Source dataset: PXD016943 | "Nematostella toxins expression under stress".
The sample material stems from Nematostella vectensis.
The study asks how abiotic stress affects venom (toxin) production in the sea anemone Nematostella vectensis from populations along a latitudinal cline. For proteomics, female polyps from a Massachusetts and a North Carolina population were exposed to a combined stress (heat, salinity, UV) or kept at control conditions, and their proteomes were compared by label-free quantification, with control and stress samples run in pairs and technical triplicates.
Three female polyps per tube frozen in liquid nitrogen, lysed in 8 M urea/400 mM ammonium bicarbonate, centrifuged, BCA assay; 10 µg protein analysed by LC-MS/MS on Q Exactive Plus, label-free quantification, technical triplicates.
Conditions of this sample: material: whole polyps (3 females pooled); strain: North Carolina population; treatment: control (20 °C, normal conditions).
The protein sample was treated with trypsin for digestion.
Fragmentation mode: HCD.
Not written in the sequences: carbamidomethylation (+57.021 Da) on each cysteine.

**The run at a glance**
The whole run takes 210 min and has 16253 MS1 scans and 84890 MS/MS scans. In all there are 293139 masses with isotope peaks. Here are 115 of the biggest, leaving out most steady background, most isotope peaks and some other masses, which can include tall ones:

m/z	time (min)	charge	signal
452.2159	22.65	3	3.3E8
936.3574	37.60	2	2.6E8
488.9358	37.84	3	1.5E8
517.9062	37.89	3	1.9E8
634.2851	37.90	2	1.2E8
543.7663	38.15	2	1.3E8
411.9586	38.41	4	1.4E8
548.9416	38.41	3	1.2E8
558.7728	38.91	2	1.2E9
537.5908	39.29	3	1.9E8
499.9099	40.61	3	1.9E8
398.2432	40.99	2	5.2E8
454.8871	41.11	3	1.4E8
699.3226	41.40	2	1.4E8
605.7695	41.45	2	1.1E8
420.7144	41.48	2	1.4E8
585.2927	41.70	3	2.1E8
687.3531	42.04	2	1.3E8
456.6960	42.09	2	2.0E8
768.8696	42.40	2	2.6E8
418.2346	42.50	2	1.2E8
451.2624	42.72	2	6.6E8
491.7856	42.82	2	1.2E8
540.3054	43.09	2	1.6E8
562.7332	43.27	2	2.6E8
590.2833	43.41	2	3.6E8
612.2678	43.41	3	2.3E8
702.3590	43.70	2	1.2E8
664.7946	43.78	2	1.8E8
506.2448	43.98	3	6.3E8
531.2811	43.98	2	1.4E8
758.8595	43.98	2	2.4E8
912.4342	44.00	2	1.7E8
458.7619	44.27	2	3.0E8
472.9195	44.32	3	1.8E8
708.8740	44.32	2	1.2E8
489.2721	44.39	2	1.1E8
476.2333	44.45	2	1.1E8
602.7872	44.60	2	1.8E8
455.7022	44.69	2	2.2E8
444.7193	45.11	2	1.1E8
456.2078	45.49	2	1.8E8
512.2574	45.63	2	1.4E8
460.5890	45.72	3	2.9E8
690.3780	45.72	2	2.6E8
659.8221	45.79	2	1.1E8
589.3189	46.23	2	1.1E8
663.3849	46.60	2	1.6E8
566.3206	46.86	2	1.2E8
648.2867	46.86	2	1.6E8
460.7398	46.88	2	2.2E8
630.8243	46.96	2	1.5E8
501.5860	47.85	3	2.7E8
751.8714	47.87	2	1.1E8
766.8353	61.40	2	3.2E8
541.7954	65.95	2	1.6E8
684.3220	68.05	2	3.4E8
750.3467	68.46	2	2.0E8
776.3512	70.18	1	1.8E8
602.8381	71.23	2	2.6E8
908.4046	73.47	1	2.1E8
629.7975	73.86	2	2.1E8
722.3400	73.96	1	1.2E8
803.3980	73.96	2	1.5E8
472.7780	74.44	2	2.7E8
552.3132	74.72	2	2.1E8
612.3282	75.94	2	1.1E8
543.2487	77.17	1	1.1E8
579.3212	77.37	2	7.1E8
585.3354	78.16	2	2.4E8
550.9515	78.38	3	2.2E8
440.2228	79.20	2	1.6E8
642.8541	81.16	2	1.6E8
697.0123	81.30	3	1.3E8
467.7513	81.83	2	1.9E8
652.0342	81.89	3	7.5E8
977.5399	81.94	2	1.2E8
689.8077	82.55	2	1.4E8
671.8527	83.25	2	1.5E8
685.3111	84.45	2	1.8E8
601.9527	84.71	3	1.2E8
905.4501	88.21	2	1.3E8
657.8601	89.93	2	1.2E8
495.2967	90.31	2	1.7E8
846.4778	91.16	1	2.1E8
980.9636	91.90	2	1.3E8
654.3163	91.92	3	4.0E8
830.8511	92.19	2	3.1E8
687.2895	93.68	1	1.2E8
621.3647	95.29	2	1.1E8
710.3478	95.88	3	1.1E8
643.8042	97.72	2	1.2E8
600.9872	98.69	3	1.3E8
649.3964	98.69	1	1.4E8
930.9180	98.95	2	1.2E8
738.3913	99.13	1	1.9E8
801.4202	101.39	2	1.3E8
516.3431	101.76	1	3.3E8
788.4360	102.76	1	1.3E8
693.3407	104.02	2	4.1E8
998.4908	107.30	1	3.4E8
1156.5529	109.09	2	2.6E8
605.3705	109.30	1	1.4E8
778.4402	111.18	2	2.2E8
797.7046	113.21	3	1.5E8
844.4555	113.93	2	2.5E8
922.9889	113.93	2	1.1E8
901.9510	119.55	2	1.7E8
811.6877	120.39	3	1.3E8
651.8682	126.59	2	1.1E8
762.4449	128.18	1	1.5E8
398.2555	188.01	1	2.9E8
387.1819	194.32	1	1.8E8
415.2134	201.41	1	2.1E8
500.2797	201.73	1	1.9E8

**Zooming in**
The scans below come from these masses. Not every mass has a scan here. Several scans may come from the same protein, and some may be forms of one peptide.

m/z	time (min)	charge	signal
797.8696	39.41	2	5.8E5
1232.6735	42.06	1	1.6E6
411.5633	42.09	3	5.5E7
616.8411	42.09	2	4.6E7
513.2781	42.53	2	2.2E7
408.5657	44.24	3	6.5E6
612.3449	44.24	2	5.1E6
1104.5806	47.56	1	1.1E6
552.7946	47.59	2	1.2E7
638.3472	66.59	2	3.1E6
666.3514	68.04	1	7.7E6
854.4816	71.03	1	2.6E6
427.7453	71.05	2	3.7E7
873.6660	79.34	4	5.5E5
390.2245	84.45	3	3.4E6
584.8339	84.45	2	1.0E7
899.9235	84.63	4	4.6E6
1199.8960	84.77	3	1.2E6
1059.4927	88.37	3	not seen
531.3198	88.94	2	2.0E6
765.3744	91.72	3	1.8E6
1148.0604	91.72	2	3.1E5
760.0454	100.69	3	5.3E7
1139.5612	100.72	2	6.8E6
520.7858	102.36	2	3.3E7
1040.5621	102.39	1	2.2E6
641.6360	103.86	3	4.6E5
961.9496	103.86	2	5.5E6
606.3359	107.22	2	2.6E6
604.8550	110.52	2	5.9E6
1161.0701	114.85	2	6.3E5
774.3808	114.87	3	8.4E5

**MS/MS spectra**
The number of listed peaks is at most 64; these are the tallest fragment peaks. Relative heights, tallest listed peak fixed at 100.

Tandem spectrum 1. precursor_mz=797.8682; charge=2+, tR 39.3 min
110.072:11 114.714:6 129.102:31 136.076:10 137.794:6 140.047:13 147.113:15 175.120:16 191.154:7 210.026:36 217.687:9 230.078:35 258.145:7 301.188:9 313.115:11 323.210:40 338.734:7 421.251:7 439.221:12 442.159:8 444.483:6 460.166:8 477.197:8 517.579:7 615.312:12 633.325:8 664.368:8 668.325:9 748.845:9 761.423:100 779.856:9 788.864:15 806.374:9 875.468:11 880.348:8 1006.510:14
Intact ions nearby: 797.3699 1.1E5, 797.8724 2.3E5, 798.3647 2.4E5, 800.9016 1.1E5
Fragment annotation:
ion	m/z
y1 +K	147.113
y3 +YE	439.221
y5 +PK	664.368
y6 +P	761.423
y7 +N	875.468
y8 +M	1006.510
b2 +ND	230.078
b4 +TE	460.166
y1-18	129.102
y2-18	258.145
b3-18	313.115
b4-18	442.159
prec-17^2	788.864
internal PPK	323.210
internal PPKYE	615.312
imm Y	136.076
First choice: NDTEQMNPPKYEK picked at isotope +1
Certainty: good
Lower-ranked matches: nothing close
Protein: Uncharacterized protein (NEMVEDRAFT_v1g93924, A7RUG0)

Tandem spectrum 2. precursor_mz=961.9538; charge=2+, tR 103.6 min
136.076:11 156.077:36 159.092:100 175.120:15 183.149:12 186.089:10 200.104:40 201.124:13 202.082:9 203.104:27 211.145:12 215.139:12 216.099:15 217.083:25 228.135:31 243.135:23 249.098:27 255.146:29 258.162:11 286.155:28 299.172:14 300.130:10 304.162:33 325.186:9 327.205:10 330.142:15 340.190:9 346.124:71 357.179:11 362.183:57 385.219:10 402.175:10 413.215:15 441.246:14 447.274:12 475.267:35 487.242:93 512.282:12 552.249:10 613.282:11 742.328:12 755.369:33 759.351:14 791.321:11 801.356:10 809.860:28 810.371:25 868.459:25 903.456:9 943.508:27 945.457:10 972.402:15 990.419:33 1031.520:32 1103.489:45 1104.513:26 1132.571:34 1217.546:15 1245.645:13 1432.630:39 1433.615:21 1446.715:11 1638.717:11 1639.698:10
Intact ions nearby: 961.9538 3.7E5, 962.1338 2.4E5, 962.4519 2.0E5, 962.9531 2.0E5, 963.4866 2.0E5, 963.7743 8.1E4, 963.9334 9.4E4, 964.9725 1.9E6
Fragment annotation:
ion	m/z
y1 +H	156.077
y2 +V	255.146
y4 +SV	441.246
y5 +A	512.282
y7 +NE	755.369
y8 +L	868.459
y9 +Y	1031.520
y10 +T	1132.571
y11 +L	1245.645
y13 +SN	1446.715
b3 +TED	346.124
b7	791.321
a2	203.104
internal LNE	357.179
imm Y	136.076
First choice: TEDMSNLTYLNEASVVH
Certainty: firm
Lower-ranked matches: nothing close
Protein: Uncharacterized protein (NEMVEDRAFT_v1g93924, A7RUG0)

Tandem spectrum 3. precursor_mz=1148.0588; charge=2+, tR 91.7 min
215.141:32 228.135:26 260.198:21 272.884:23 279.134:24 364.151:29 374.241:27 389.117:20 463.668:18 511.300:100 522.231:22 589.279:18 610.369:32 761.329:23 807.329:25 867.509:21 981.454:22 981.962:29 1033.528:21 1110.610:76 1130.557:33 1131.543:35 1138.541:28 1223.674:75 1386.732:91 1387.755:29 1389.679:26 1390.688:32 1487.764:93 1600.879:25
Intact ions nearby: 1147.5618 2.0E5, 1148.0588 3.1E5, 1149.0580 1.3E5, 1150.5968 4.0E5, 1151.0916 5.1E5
Fragment annotation:
ion	m/z
y2 +LK	260.198
y3 +N	374.241
y4 +H	511.300
y5 +V	610.369
y8 +ASV	867.509
y10 +NE	1110.610
y11 +L	1223.674
y12 +Y	1386.732
y14 +LT	1600.879
b7	807.329
prec-18^2	1138.541
internal LT	215.141
internal NL	228.135
First choice: TEDM[Oxidation]SNLTYLNEASVVHNLK picked at isotope +1
Certainty: good
Lower-ranked matches: nothing close
Protein: Uncharacterized protein (NEMVEDRAFT_v1g93924, A7RUG0)

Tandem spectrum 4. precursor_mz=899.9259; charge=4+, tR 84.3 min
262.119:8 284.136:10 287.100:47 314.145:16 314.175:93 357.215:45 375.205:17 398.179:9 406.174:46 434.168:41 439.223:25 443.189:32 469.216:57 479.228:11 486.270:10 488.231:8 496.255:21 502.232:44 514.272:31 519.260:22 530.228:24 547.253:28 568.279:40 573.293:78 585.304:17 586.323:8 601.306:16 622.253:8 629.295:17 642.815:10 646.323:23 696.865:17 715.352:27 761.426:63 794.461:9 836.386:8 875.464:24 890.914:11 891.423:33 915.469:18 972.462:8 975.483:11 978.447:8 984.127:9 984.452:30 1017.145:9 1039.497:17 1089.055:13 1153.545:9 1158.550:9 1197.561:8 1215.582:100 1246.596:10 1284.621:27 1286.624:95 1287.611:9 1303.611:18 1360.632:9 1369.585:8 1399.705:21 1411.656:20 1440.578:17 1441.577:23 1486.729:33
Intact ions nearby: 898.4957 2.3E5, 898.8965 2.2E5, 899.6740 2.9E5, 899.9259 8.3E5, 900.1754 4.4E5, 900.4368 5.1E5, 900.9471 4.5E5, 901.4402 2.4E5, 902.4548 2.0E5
Fragment annotation:
ion	m/z
y3 +YEK	439.223
y6 +PPK	761.426
y7 +N	875.464
y17^2	1039.497
y19^2 +EV	1153.545
y22^2 +DGQ	1303.611
y23^2 +N	1360.632
y25^3 +ET	984.127
y26^3 +V	1017.145
b3 +GDN	287.100
b4 +F	434.168
b5 +L	547.253
b6 +V	646.323
y10-17	1246.596
b5-17	530.228
b6-17	629.295
a4	406.174
a5	519.260
internal NFL	375.205
internal PPKY	486.270
First choice: GDNFLVETNDGQEVEINKNDTEQMNPPKYEK picked at isotope +1
Certainty: good
Lower-ranked matches: nothing close
Protein: Uncharacterized protein (NEMVEDRAFT_v1g93924, A7RUG0)

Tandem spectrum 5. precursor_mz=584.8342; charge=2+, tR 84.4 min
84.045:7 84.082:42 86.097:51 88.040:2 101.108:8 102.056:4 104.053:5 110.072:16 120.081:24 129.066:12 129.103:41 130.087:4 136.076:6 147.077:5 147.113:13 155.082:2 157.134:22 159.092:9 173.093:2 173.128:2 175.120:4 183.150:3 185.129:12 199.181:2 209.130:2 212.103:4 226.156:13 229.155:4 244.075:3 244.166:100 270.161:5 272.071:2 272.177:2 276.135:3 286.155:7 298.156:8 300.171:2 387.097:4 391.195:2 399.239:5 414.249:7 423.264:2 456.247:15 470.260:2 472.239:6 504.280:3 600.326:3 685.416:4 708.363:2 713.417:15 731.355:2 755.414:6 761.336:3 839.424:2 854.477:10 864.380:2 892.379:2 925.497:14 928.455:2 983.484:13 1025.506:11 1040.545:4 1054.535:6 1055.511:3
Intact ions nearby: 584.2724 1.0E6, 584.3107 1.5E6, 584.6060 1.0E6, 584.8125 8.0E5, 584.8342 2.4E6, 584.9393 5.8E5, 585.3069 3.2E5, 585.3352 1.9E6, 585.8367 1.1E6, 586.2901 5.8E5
Fragment annotation:
ion	m/z
y1 +K	147.113
y2 +P	244.166
y4 +PD	456.247
y6 +WI	755.414
y7 +V	854.477
y8 +W	1040.545
b3 +KWV	414.249
b4 +W	600.326
b5 +I	713.417
b7 +PD	925.497
y1-18	129.103
y1-17	130.087
y2-18	226.156
b2-17	298.156
a1	101.108
a5	685.416
internal WI-28	272.177
internal WV	286.155
internal WI	300.171
internal VWI	399.239
internal WVW	472.239
imm K-17	84.082
imm L/I	86.097
imm D	88.040
imm W	159.092
First choice: KWVWIPDPK
Certainty: firm
Lower-ranked matches: nothing close
Protein: Uncharacterized protein (NEMVEDRAFT_v1g93924, A7RUG0)

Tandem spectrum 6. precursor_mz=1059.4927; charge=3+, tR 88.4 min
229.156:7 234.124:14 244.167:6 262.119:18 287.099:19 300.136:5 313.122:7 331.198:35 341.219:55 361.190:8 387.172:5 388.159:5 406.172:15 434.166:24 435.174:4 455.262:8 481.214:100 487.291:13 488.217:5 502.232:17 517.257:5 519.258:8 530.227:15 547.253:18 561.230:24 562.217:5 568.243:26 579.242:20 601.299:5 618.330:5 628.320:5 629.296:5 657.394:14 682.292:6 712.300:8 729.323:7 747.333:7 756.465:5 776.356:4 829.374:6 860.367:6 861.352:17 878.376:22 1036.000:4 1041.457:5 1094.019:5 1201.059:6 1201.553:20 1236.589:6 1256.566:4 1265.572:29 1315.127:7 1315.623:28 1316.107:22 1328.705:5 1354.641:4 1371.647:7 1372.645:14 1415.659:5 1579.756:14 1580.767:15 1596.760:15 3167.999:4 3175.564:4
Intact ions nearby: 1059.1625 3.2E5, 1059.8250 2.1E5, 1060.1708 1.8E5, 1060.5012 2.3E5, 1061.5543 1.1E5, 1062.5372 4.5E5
Fragment annotation:
ion	m/z
y2 +PK	244.167
y3 +P	341.219
y4 +N	455.262
y12	1415.659
y18^2	1036.000
y21^2 +TND	1201.059
y22^2 +E	1265.572
y23^2 +V	1315.127
y24^2 +L	1371.647
b3 +GDN	287.099
b4 +F	434.166
b5 +L	547.253
y9-18	1041.457
y22-18^2	1256.566
b5-17	530.227
b6-18	628.320
b6-17	629.296
a4	406.172
a5	519.258
y21^2 isotope	1201.553
y23^2 isotope	1315.623
First choice: GDNFLVETNDGQEVEINKNDTEQMNPPK picked at isotope +1
Certainty: good
Lower-ranked matches: nothing close
Protein: Uncharacterized protein (NEMVEDRAFT_v1g93924, A7RUG0)

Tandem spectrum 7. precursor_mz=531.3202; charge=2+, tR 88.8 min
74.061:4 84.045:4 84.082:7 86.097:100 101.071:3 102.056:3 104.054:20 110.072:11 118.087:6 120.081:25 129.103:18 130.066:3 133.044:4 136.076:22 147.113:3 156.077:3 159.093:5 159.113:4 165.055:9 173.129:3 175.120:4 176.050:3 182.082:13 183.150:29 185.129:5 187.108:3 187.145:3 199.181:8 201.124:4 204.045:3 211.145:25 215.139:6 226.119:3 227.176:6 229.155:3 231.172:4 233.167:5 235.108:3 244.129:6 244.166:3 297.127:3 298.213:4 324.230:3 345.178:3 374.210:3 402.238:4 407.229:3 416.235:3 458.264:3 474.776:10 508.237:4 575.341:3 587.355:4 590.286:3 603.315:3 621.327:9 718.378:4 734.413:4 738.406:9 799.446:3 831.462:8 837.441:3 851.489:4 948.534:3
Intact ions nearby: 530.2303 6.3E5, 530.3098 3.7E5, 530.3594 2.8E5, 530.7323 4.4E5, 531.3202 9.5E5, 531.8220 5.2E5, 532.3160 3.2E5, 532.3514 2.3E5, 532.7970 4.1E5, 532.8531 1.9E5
Fragment annotation:
ion	m/z
y1 +V	118.087
y2 +I	231.172
y5 +TDK	575.341
y6 +Y	738.406
y7 +I	851.489
y8 +P	948.534
y8^2	474.776
b2 +LP	211.145
b3 +I	324.230
b7	831.462
b7^2	416.235
b7-18^2	407.229
a2	183.150
internal DK	244.129
internal TDK	345.178
internal PIY	374.210
internal TDKI	458.264
internal PIYTD	590.286
internal PIYTDK	718.378
imm T	74.061
imm K-17	84.082
imm L/I	86.097
imm Y	136.076
First choice: LPIYTDKIV
Certainty: firm
Lower-ranked matches: nothing close
Protein: Uncharacterized protein (NEMVEDRAFT_v1g93924, A7RUG0)

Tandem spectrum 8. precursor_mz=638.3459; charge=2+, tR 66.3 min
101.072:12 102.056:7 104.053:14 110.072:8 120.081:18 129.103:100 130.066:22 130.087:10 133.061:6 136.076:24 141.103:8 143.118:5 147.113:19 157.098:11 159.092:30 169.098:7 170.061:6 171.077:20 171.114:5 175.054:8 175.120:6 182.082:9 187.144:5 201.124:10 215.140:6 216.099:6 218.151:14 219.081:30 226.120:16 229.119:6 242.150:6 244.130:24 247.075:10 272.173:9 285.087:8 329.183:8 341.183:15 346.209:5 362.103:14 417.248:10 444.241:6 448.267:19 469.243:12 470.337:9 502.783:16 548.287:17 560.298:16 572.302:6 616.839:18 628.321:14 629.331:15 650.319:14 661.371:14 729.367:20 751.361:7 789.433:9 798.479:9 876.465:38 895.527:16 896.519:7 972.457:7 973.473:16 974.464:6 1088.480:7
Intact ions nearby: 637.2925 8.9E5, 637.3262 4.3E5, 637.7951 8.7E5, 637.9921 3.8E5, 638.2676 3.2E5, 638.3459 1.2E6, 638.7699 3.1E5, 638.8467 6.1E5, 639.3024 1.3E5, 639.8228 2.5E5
Fragment annotation:
ion	m/z
y1 +K	147.113
y2 +A	218.151
y3 +Q	346.209
y4 +A	417.248
y5 +M	548.287
y6 +I	661.371
y7 +Q	789.433
y8 +S	876.465
y9^2 +K	502.783
y10^2 +D	560.298
b1 +[Carbamyl]-I	157.098
y1-17	130.087
y2-17	201.124
y3-17	329.183
b4-18	469.243
a1	129.103
a2	244.130
prec-18^2	629.331
internal SQ	216.099
internal QI	242.150
imm Q	101.072
imm M	104.053
First choice: [Carbamyl]-IDKSQIMAQAK
Certainty: good
Lower-ranked matches: nothing close
Protein: Uncharacterized protein (NEMVEDRAFT_v1g93924, A7RUG0)

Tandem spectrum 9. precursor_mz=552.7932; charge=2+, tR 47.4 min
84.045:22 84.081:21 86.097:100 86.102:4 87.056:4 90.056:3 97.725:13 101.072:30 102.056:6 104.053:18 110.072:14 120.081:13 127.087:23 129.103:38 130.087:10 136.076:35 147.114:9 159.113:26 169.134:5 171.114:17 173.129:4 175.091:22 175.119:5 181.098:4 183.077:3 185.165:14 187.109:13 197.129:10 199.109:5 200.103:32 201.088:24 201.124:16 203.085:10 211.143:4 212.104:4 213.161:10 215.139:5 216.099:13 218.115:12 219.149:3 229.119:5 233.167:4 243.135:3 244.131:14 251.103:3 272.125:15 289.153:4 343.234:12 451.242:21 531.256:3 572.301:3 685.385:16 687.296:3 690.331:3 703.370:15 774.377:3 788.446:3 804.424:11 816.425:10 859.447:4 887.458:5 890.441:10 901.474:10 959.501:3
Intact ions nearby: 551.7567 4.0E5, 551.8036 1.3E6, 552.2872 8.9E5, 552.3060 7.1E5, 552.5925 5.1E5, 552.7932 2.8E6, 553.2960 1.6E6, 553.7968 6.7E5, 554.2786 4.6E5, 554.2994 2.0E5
Fragment annotation:
ion	m/z
y1 +A	90.056
y2 +Q	218.115
y3 +A	289.153
b2 +ID	229.119
b5 +KSQ	572.301
b6 +I	685.385
b7 +M	816.425
b8 +A	887.458
y2-18	200.103
y2-17	201.088
y3-17	272.125
y8-17	859.447
a2	201.124
imm Q-17	84.045
imm K-17	84.081
imm L/I	86.097
imm Q	101.072
imm M	104.053
First choice: IDKSQIMAQA
Certainty: firm
Lower-ranked matches: nothing close
Protein: Uncharacterized protein (NEMVEDRAFT_v1g93924, A7RUG0)

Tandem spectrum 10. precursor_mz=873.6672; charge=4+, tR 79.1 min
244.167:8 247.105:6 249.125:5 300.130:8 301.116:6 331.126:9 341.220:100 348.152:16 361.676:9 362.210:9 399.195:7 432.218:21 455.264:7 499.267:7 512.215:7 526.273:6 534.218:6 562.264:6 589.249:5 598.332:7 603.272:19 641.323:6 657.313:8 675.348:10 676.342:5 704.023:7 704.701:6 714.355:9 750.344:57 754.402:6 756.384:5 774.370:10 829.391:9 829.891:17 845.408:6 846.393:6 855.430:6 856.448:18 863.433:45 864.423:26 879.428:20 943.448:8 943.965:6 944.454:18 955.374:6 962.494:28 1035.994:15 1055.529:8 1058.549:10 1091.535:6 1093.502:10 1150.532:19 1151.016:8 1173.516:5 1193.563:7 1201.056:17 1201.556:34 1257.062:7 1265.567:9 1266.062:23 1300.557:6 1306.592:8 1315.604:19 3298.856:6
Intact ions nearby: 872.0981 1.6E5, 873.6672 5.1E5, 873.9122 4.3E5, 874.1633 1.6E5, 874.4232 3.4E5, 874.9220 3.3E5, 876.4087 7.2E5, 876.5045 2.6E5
Fragment annotation:
ion	m/z
y2 +PK	244.167
y3 +P	341.220
y4 +N	455.264
y6 +QM	714.355
y8 +TE	944.454
y10 +ND	1173.516
y14^2	829.391
y16^2 +EV	943.448
y18^2 +GQ	1035.994
y19^2 +D	1093.502
y20^2 +N	1150.532
y21^2 +T	1201.056
y22^2 +E	1265.567
b6	603.272
b7 +F	750.344
b8 +L	863.433
b8^2	432.218
b9 +V	962.494
b10 +E	1091.535
y22-17^2	1257.062
y23-17^2	1306.592
b8-18	845.408
b8-17	846.393
b23-17^2	1266.062
internal DGQ	301.116
internal TND	331.126
y14^2 isotope	829.891
y21^2 isotope	1201.556
First choice: STKGDNFLVETNDGQEVEINKNDTEQMNPPK
Certainty: firm
Lower-ranked matches: nothing close
Protein: Uncharacterized protein (NEMVEDRAFT_v1g93924, A7RUG0)

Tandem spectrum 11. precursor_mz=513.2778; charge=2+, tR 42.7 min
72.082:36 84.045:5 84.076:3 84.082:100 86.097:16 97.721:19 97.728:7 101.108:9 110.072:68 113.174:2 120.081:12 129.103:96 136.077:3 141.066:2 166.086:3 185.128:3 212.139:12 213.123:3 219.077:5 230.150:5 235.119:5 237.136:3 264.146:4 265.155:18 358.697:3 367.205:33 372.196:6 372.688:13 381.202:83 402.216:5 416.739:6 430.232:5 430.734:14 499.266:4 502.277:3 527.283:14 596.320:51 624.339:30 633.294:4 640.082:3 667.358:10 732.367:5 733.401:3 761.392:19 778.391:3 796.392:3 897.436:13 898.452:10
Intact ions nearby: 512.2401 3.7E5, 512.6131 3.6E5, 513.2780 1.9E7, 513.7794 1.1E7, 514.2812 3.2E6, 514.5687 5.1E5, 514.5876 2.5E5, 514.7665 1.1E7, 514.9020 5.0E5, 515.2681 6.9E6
Fragment annotation:
ion	m/z
y1 +F	166.086
y2 +V	265.155
y3 +H	402.216
y4 +P	499.266
y5 +P	596.320
y6 +A	667.358
y7 +E	796.392
y8 +T	897.436
b2 +KT	230.150
b4 +EA	430.232
b5 +P	527.283
b5^2	264.146
b6 +P	624.339
b7 +H	761.392
b7^2	381.202
b8^2 +V	430.734
y7-18	778.391
b2-18	212.139
b2-17	213.123
b7-18^2	372.196
b7-17^2	372.688
a1	101.108
a7	733.401
internal PH	235.119
internal HV	237.136
imm V	72.082
imm E-18	84.045
imm K-17	84.082
imm H	110.072
imm F	120.081
First choice: KTEAPPHVF
Certainty: firm
Lower-ranked matches: nothing close
Protein: Uncharacterized protein (NEMVEDRAFT_v1g93924, A7RUG0)

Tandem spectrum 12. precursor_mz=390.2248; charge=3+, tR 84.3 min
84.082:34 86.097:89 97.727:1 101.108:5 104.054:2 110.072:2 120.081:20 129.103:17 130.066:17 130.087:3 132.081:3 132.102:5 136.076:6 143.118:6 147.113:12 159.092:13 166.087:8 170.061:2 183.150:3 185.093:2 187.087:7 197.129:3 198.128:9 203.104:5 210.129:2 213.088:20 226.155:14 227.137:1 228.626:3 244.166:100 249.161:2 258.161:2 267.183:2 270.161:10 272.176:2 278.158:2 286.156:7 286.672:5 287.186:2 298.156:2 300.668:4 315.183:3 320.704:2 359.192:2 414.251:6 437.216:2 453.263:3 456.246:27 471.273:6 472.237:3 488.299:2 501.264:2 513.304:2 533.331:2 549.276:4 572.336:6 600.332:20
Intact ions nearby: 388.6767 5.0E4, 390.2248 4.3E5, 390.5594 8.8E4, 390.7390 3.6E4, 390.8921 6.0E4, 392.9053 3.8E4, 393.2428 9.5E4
The same neutral mass as scan 5, in a different charge state and at about the same time. Shared peaks include that scan's b3, b4, y1, y2 and y4.
Fragment annotation:
ion	m/z
y1 +K	147.113
y2 +P	244.166
y3 +D	359.192
y4 +P	456.246
y4^2	228.626
b2 +KW	315.183
b3 +V	414.251
b4 +W	600.332
b4^2	300.668
y1-18	129.103
y1-17	130.087
y2-18	226.155
y2-17	227.137
b2-17	298.156
a1	101.108
a2	287.186
a4	572.336
internal PD-28	185.093
internal PD	213.088
internal WV-28	258.161
internal WV	286.156
internal WVW	472.237
imm K-17	84.082
imm L/I	86.097
imm W	159.092
First choice: KWVWIPDPK
Certainty: firm
Lower-ranked matches: nothing close
Protein: Uncharacterized protein (NEMVEDRAFT_v1g93924, A7RUG0)

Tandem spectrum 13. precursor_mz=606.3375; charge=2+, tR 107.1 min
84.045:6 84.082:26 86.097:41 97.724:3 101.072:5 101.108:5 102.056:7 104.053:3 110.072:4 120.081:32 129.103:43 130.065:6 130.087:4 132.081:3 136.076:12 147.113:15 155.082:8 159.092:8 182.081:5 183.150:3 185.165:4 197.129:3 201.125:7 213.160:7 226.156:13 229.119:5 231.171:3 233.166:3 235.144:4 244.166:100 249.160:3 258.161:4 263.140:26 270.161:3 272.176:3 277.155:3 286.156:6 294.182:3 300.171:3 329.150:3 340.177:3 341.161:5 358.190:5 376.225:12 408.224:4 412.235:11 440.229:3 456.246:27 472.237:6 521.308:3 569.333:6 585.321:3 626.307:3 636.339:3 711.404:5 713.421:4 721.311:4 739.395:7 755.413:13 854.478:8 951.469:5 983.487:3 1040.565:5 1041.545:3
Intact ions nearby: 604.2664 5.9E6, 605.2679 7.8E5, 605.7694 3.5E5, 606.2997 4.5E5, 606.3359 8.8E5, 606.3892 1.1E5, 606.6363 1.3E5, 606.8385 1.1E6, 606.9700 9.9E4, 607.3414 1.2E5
Against scan 5, the neutral mass is about 43.01 Da heavier. The peaks in common include scan 5's y1, y2, y4, y6, y7 and y8.
Fragment annotation:
ion	m/z
y1 +K	147.113
y2 +P	244.166
y4 +PD	456.246
y5 +I	569.333
y6 +W	755.413
y7 +V	854.478
y8 +W	1040.565
b2 +[Carbamyl]-KW	358.190
y1-18	129.103
y1-17	130.087
y2-18	226.156
b2-18	340.177
b2-17	341.161
b3-17	440.229
b4-17	626.307
b5-17	739.395
b7-17	951.469
internal WV-28	258.161
internal WI-28	272.176
internal WV	286.156
internal WI	300.171
internal WVW	472.237
internal WVWI	585.321
imm K-17	84.082
imm L/I	86.097
imm K	101.108
imm W	159.092
First choice: [Carbamyl]-KWVWIPDPK
Certainty: good
Lower-ranked matches: nothing close
Protein: Uncharacterized protein (NEMVEDRAFT_v1g93924, A7RUG0)

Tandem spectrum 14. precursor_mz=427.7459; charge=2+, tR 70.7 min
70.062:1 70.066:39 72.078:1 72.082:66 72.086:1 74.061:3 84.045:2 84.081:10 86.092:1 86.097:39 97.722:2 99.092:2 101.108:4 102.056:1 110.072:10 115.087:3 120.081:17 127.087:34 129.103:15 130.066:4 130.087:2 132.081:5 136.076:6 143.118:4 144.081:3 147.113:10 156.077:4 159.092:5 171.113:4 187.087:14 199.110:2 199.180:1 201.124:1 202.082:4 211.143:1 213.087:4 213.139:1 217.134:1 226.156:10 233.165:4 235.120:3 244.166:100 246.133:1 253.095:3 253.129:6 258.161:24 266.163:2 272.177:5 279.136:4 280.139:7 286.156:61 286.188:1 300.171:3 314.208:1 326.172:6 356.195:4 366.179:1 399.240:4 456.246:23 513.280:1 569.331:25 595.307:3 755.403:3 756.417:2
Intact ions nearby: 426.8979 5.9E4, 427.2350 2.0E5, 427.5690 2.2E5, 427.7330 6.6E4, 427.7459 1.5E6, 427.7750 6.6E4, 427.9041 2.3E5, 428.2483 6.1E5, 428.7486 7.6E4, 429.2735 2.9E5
Relative to scan 12, the neutral mass is about 314.18 Da lighter. Shared peaks include that scan's y1, y2 and y4. Shifted by that mass: scan 12's b4 to 286.156 (b2 here).
Fragment annotation:
ion	m/z
y1 +K	147.113
y2 +P	244.166
y4 +PD	456.246
y5 +I	569.331
b2 +VW	286.156
b3 +I	399.240
y1-18	129.103
y1-17	130.087
y2-18	226.156
a2	258.161
internal IP	211.143
internal PD	213.087
internal WI-28	272.177
internal WI	300.171
internal IPD	326.172
imm P	70.066
imm V	72.082
imm K-17	84.081
imm L/I	86.097
imm K	101.108
imm W	159.092
First choice: VWIPDPK
Certainty: good
Lower-ranked matches: nothing close
Protein: Uncharacterized protein (NEMVEDRAFT_v1g93924, A7RUG0)

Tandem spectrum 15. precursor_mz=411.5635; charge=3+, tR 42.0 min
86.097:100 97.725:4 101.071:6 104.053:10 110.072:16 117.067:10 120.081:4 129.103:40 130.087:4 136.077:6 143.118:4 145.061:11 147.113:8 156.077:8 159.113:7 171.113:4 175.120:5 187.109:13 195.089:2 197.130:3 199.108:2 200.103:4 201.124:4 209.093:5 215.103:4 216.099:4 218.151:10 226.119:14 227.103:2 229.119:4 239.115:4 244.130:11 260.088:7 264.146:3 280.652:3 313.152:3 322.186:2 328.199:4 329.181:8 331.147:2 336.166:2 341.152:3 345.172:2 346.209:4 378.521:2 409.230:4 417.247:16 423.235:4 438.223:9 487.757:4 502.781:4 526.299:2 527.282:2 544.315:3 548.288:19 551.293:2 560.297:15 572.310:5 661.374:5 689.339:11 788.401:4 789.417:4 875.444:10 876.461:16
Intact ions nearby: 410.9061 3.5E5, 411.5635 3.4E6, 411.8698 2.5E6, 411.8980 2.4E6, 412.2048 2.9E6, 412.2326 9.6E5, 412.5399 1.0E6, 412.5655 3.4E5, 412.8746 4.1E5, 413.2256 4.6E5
Relative to scan 8, this peptide measures about 43.01 Da lighter. Recurring here: scan 8's y2, y3, y4, y5, y6, y8, y9^2 and y10^2.
Fragment annotation:
ion	m/z
y1 +K	147.113
y2 +A	218.151
y3 +Q	346.209
y4 +A	417.247
y5 +M	548.288
y6 +I	661.374
y8 +SQ	876.461
y9^2 +K	502.781
y10^2 +D	560.297
b2 +ID	229.119
b5 +KSQ	572.310
y1-18	129.103
y1-17	130.087
y3-18	328.199
y3-17	329.181
y10-18^2	551.293
a2	201.124
a5	544.315
internal AQ	200.103
internal SQ	216.099
internal DK	244.130
internal MAQ	331.147
imm L/I	86.097
imm Q	101.071
imm M	104.053
First choice: IDKSQIMAQAK
Certainty: firm
Lower-ranked matches: nothing close
Protein: Uncharacterized protein (NEMVEDRAFT_v1g93924, A7RUG0)

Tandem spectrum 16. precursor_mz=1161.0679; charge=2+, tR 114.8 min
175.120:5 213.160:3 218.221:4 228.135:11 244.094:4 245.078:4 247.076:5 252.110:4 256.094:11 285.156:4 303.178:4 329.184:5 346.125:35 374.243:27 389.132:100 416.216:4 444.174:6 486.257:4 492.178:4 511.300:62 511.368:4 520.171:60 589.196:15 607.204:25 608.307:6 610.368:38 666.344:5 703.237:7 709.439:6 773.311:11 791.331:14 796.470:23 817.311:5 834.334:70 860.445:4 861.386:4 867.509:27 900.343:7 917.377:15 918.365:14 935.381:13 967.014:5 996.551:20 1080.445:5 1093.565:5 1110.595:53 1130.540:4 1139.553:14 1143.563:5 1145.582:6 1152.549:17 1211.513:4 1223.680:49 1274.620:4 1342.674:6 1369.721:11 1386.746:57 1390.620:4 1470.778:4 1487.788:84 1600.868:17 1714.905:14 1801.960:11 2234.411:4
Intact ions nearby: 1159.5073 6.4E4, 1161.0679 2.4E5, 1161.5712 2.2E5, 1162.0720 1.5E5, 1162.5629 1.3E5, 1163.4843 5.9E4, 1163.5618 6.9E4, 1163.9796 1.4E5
Fragment annotation:
ion	m/z
y3 +NLK	374.243
y4 +H	511.300
y5 +V	610.368
y6 +V	709.439
y7 +S	796.470
y8 +A	867.509
y9 +E	996.551
y10 +N	1110.595
y11 +L	1223.680
y12 +Y	1386.746
y13 +T	1487.788
y14 +L	1600.868
y15 +N	1714.905
y16 +S	1801.960
b3 +[Carbamyl]-TED	389.132
b4 +M	520.171
b5 +S	607.204
b7 +NL	834.334
b8 +T	935.381
y10-17	1093.565
y12-17	1369.721
y13-17	1470.778
b2-18	256.094
b5-18	589.196
b6-18	703.237
b7-17	817.311
b8-18	917.377
b8-17	918.365
b9-18	1080.445
a4	492.178
prec-17^2	1152.549
internal NL	228.135
internal NE	244.094
internal ED	245.078
internal DM	247.076
internal HN	252.110
internal NLT	329.184
internal SNLT	416.216
First choice: [Carbamyl]-TEDMSNLTYLNEASVVHNLK
Certainty: good
Lower-ranked matches: nothing close
Protein: Uncharacterized protein (NEMVEDRAFT_v1g93924, A7RUG0)

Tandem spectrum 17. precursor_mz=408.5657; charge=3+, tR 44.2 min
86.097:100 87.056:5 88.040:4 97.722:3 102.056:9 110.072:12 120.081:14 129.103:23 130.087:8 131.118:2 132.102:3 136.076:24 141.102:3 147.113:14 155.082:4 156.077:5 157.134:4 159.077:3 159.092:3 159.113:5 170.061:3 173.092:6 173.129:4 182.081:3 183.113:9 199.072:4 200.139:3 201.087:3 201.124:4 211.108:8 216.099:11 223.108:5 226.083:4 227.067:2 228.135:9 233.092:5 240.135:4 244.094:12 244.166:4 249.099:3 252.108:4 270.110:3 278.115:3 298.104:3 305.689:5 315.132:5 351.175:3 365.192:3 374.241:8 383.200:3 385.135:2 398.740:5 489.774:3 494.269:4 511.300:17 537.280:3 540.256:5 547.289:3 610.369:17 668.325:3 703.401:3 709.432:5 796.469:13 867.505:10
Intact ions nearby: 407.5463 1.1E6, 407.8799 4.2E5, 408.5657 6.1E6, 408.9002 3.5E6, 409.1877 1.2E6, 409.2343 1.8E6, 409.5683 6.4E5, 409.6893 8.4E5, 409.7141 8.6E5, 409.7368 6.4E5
Relative to scan 16, this peptide measures about 1097.45 Da lighter. The peaks in common include that scan's y3, y4, y5, y6, y7 and y8.
Fragment annotation:
ion	m/z
y1 +K	147.113
y3 +NL	374.241
y4 +H	511.300
y5 +V	610.369
y5^2	305.689
y6 +V	709.432
y7 +S	796.469
y7^2	398.740
y8 +A	867.505
b2 +LN	228.135
y1-18	129.103
y1-17	130.087
y4-17	494.269
y9-18^2	489.774
y10-17^2	547.289
b2-17	211.108
a2	200.139
internal AS	159.077
internal EA-28	173.092
internal EA	201.087
internal NE-28	216.099
internal NE-18	226.083
internal NE	244.094
internal HN	252.108
internal NEA	315.132
internal HNL	365.192
imm L/I	86.097
imm N	87.056
imm E	102.056
imm H	110.072
First choice: LNEASVVHNLK
Certainty: firm
Lower-ranked matches: nothing close
Protein: Uncharacterized protein (NEMVEDRAFT_v1g93924, A7RUG0)

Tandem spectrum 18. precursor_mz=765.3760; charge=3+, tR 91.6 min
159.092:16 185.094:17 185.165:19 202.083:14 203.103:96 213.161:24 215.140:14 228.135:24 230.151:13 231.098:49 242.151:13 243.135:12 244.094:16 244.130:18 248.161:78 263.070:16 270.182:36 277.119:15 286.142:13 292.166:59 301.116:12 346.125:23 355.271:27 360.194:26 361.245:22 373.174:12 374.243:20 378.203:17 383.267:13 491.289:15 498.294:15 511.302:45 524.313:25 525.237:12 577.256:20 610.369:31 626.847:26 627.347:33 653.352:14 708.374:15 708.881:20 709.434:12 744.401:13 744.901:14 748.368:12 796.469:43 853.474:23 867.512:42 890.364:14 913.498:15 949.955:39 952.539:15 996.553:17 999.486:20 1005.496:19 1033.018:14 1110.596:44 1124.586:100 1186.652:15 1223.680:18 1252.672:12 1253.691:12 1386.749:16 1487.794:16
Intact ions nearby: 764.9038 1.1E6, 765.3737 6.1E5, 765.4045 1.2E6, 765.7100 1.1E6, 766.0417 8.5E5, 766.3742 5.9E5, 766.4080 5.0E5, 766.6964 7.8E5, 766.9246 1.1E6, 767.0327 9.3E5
Compared with scan 16, the neutral mass is about 27.02 Da lighter. The peaks in common include that scan's y6, y7, y8, y9, y10, y11, y12 and y13.
Fragment annotation:
ion	m/z
y3 +NLK	374.243
y4 +H	511.302
y5 +V	610.369
y6 +V	709.434
y7 +S	796.469
y8 +A	867.512
y9 +E	996.553
y10 +N	1110.596
y11 +L	1223.680
y12 +Y	1386.749
y13 +T	1487.794
y13^2	744.401
b2 +TE	231.098
b3 +D	346.125
b8-18	890.364
a2	203.103
internal LTY-18	360.194
internal LTY	378.203
internal LTYL	491.289
y13^2 isotope	744.901
First choice: TEDM[Oxidation]SNLTYLNEASVVHNLK
Certainty: firm
Lower-ranked matches: nothing close
Protein: Uncharacterized protein (NEMVEDRAFT_v1g93924, A7RUG0)

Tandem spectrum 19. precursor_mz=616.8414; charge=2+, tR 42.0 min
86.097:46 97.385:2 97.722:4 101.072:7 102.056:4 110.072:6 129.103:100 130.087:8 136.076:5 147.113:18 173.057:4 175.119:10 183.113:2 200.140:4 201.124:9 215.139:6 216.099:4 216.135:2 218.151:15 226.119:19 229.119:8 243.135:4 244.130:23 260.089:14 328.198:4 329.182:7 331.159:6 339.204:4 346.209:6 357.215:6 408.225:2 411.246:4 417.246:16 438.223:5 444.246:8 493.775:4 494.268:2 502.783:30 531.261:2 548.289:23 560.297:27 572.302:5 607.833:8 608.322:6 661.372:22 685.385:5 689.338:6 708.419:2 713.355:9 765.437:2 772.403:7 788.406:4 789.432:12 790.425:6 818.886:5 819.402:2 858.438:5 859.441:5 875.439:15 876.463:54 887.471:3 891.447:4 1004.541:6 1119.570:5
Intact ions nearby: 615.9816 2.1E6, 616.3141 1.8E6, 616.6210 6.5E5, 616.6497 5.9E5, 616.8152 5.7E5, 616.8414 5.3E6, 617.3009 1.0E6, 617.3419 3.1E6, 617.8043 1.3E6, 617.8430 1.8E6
Same neutral mass as scan 15, at another charge and at about the same time. The peaks in common include scan 15's y2, y3, y4, y5, y6, y8, y9^2 and y10^2.
Fragment annotation:
ion	m/z
y1 +K	147.113
y2 +A	218.151
y3 +Q	346.209
y4 +A	417.246
y5 +M	548.289
y6 +I	661.372
y7 +Q	789.432
y8 +S	876.463
y9^2 +K	502.783
y10^2 +D	560.297
b2 +ID	229.119
b3 +K	357.215
b4 +S	444.246
b5 +Q	572.302
b6 +I	685.385
b8 +MA	887.471
y1-18	129.103
y1-17	130.087
y2-18	200.140
y3-18	328.198
y3-17	329.182
y5-17	531.261
y7-17	772.403
y8-17	859.441
y9-18^2	493.775
y9-17^2	494.268
b3-18	339.204
a2	201.124
prec-18^2	607.833
prec-17^2	608.322
internal SQ	216.099
internal KS	216.135
internal DK	244.130
internal DKS	331.159
imm L/I	86.097
imm Q	101.072
First choice: IDKSQIMAQAK
Certainty: firm
Lower-ranked matches: nothing close
Protein: Uncharacterized protein (NEMVEDRAFT_v1g93924, A7RUG0)

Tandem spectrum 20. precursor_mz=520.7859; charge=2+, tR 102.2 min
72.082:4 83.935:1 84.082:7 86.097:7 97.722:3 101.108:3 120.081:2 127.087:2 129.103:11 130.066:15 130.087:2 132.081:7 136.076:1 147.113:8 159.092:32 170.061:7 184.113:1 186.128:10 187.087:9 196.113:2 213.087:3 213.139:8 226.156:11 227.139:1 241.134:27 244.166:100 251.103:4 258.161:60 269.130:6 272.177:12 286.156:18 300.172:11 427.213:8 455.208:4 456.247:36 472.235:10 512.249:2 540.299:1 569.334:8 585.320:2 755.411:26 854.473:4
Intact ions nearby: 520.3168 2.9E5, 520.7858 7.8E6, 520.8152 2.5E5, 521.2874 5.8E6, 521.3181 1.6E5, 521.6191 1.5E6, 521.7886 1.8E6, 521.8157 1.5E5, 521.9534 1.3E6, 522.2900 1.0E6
Relative to scan 12, this peptide measures about 128.10 Da lighter. Shared peaks include that scan's y1, y2 and y4. Moved by the same mass: scan 12's b3 to 286.156 (b2 here), b4 to 472.235 (b3 here).
Fragment annotation:
ion	m/z
y1 +K	147.113
y2 +P	244.166
y4 +PD	456.247
y5 +I	569.334
y6 +W	755.411
y7 +V	854.473
b2 +WV	286.156
b3 +W	472.235
b4 +I	585.320
y1-18	129.103
y1-17	130.087
y2-18	226.156
y2-17	227.139
a2	258.161
internal PD	213.087
internal WI-28	272.177
internal WI	300.172
internal WIPD	512.249
imm V	72.082
imm K-17	84.082
imm L/I	86.097
imm K	101.108
imm W	159.092
First choice: WVWIPDPK
Certainty: firm
Lower-ranked matches: nothing close
Protein: Uncharacterized protein (NEMVEDRAFT_v1g93924, A7RUG0)

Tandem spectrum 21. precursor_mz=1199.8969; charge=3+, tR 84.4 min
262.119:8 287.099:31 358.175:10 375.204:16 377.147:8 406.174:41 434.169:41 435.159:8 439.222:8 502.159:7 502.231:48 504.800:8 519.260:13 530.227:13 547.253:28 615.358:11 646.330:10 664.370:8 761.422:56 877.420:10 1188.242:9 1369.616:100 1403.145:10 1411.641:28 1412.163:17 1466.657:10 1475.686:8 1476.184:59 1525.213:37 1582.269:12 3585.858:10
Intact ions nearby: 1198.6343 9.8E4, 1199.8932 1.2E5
Fragment annotation:
ion	m/z
y3 +YEK	439.222
y5 +PK	664.370
y6 +P	761.422
y25^2	1475.686
y26^2 +V	1525.213
b3 +GDN	287.099
b4 +F	434.169
b5 +L	547.253
b26^2	1466.657
b5-17	530.227
a4	406.174
a5	519.260
internal KND	358.175
internal NFL	375.204
internal DNF	377.147
y25^2 isotope	1476.184
First choice: GDNFLVETNDGQEVEINKNDTEQMNPPKYEK picked at isotope +2
Certainty: speculative
Lower-ranked matches: GDNFLVETNDGQEVEINKN[Deamidated]DTEQMNPPKYEK picked at isotope +1 (speculative); GDNFLVETNDGQEVEINKNDTEQMN[Deamidated]PPKYEK picked at isotope +1 (speculative); GDNFLVETNDGQEVEIN[Deamidated]KNDTEQMNPPKYEK picked at isotope +1 (speculative)
Either deamidation, or the instrument picked a heavier isotope.
Protein: Uncharacterized protein (NEMVEDRAFT_v1g93924, A7RUG0), if the peptide is right

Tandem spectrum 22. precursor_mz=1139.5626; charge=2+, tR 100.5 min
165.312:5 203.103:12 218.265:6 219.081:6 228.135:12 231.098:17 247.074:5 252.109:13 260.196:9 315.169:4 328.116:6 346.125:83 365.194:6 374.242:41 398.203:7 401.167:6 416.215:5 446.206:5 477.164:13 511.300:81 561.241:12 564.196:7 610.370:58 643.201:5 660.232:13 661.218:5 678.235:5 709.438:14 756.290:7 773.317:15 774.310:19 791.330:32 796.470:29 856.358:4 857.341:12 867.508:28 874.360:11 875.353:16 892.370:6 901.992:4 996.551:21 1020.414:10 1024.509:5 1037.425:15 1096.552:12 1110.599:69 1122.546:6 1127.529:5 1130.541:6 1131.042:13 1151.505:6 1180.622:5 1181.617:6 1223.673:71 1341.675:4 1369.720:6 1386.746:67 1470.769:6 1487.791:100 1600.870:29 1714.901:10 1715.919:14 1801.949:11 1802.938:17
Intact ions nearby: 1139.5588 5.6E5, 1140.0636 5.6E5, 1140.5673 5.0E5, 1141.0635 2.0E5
Against scan 18, the neutral mass is about 16.00 Da lighter. The peaks in common include that scan's y6, y7, y8, y9, y10, y11, y12 and y13.
Fragment annotation:
ion	m/z
y2 +LK	260.196
y3 +N	374.242
y4 +H	511.300
y5 +V	610.370
y6 +V	709.438
y7 +S	796.470
y8 +A	867.508
y9 +E	996.551
y10 +N	1110.599
y11 +L	1223.673
y12 +Y	1386.746
y13 +T	1487.791
y14 +L	1600.870
y15 +N	1714.901
y16 +S	1801.949
y18^2 +DM	1024.509
b2 +TE	231.098
b3 +D	346.125
b4 +M	477.164
b5 +S	564.196
b6 +N	678.235
b7 +L	791.330
b8 +T	892.370
y12-17	1369.720
y13-17	1470.769
b3-18	328.116
b6-18	660.232
b6-17	661.218
b7-18	773.317
b7-17	774.310
b8-18	874.360
b8-17	875.353
b9-18	1037.425
b10-17	1151.505
a2	203.103
prec-18^2	1130.541
prec-17^2	1131.042
internal MS	219.081
internal NL	228.135
internal DM	247.074
internal HN	252.109
internal SNL	315.169
internal HNL	365.194
internal SNLT	416.215
internal MSNL	446.206
y15 isotope	1715.919
y16 isotope	1802.938
First choice: TEDMSNLTYLNEASVVHNLK
Certainty: firm
Lower-ranked matches: nothing close
Protein: Uncharacterized protein (NEMVEDRAFT_v1g93924, A7RUG0)

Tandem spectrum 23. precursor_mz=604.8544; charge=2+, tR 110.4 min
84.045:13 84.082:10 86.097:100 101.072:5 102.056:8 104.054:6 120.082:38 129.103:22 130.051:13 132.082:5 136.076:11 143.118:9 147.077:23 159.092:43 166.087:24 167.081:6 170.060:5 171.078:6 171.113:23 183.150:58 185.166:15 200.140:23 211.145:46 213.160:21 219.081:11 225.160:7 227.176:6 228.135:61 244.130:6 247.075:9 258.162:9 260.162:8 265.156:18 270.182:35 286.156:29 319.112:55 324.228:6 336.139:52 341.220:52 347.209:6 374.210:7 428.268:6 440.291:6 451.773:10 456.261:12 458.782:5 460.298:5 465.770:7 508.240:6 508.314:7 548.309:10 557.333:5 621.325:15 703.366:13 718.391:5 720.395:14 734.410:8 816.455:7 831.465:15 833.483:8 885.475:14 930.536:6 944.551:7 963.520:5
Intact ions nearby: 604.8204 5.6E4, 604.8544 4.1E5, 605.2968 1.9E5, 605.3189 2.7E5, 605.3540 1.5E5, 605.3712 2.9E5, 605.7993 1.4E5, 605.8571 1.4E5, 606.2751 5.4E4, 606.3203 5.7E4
Compared with scan 7, the neutral mass is about 147.07 Da heavier. Recurring here: that scan's b2, b3 and b7. Moved by the same mass, divided by the ion's charge: that scan's y1 to 265.156 (y2 here), y6 to 885.475 (y7 here), y8^2 to 548.309 (y9^2 here).
Fragment annotation:
ion	m/z
y1 +F	166.087
y2 +V	265.156
y7	885.475
y9^2 +PI	548.309
b2 +LP	211.145
b3 +I	324.228
b6 +YTD	703.366
b7 +K	831.465
b8 +I	944.551
a2	183.150
internal PIY	374.210
internal YTDK	508.240
imm K-17	84.082
imm L/I	86.097
imm F	120.082
imm Y	136.076
First choice: LPIYTDKIVF
Certainty: firm
Lower-ranked matches: nothing close
Protein: Uncharacterized protein (NEMVEDRAFT_v1g93924, A7RUG0)

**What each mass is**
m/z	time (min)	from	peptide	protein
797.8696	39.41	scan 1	NDTEQMNPPKYEK picked at isotope +1	Uncharacterized protein (A7RUG0)
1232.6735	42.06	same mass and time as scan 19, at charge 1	IDKSQIMAQAK	Uncharacterized protein (A7RUG0)
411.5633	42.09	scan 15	IDKSQIMAQAK	Uncharacterized protein (A7RUG0)
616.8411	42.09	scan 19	IDKSQIMAQAK	Uncharacterized protein (A7RUG0)
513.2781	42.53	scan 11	KTEAPPHVF	Uncharacterized protein (A7RUG0)
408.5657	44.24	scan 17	LNEASVVHNLK	Uncharacterized protein (A7RUG0)
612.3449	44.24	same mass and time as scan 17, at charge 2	LNEASVVHNLK	Uncharacterized protein (A7RUG0)
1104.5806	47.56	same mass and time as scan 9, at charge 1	IDKSQIMAQA	Uncharacterized protein (A7RUG0)
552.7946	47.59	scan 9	IDKSQIMAQA	Uncharacterized protein (A7RUG0)
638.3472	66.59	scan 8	[Carbamyl]-IDKSQIMAQAK	Uncharacterized protein (A7RUG0)
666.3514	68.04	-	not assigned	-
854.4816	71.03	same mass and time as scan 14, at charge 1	VWIPDPK	Uncharacterized protein (A7RUG0)
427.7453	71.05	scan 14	VWIPDPK	Uncharacterized protein (A7RUG0)
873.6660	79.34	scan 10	STKGDNFLVETNDGQEVEINKNDTEQMNPPK	Uncharacterized protein (A7RUG0)
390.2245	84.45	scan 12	KWVWIPDPK	Uncharacterized protein (A7RUG0)
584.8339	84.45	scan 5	KWVWIPDPK	Uncharacterized protein (A7RUG0)
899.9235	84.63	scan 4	GDNFLVETNDGQEVEINKNDTEQMNPPKYEK picked at isotope +1	Uncharacterized protein (A7RUG0)
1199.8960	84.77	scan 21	GDNFLVETNDGQEVEINKNDTEQMNPPKYEK picked at isotope +2 (only a guess)	Uncharacterized protein (A7RUG0), if the peptide is right
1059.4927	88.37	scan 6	GDNFLVETNDGQEVEINKNDTEQMNPPK picked at isotope +1	Uncharacterized protein (A7RUG0)
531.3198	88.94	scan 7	LPIYTDKIV	Uncharacterized protein (A7RUG0)
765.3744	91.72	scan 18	TEDM[Oxidation]SNLTYLNEASVVHNLK	Uncharacterized protein (A7RUG0)
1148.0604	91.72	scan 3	TEDM[Oxidation]SNLTYLNEASVVHNLK picked at isotope +1	Uncharacterized protein (A7RUG0)
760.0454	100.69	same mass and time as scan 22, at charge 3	TEDMSNLTYLNEASVVHNLK	Uncharacterized protein (A7RUG0)
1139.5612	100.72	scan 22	TEDMSNLTYLNEASVVHNLK	Uncharacterized protein (A7RUG0)
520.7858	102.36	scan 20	WVWIPDPK	Uncharacterized protein (A7RUG0)
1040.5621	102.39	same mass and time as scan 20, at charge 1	WVWIPDPK	Uncharacterized protein (A7RUG0)
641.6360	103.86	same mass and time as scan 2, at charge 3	TEDMSNLTYLNEASVVH	Uncharacterized protein (A7RUG0)
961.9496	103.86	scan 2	TEDMSNLTYLNEASVVH	Uncharacterized protein (A7RUG0)
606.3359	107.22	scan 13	[Carbamyl]-KWVWIPDPK	Uncharacterized protein (A7RUG0)
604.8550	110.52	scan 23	LPIYTDKIVF	Uncharacterized protein (A7RUG0)
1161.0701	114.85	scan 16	[Carbamyl]-TEDMSNLTYLNEASVVHNLK	Uncharacterized protein (A7RUG0)
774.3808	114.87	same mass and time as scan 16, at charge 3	[Carbamyl]-TEDMSNLTYLNEASVVHNLK	Uncharacterized protein (A7RUG0)

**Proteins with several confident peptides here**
- Scans 1, 2, 3, 4, 5, 6, 7, 8, 9, 10, 11, 12, 13, 14, 15, 16, 17, 18, 19, 20, 22 and 23: 15 peptides of Uncharacterized protein (NEMVEDRAFT_v1g93924, A7RUG0). These scans cover residues 14-24, 30-38, 48-101, 126-135 and 142-150 of its 521 residues. Scan 21 may belong here too.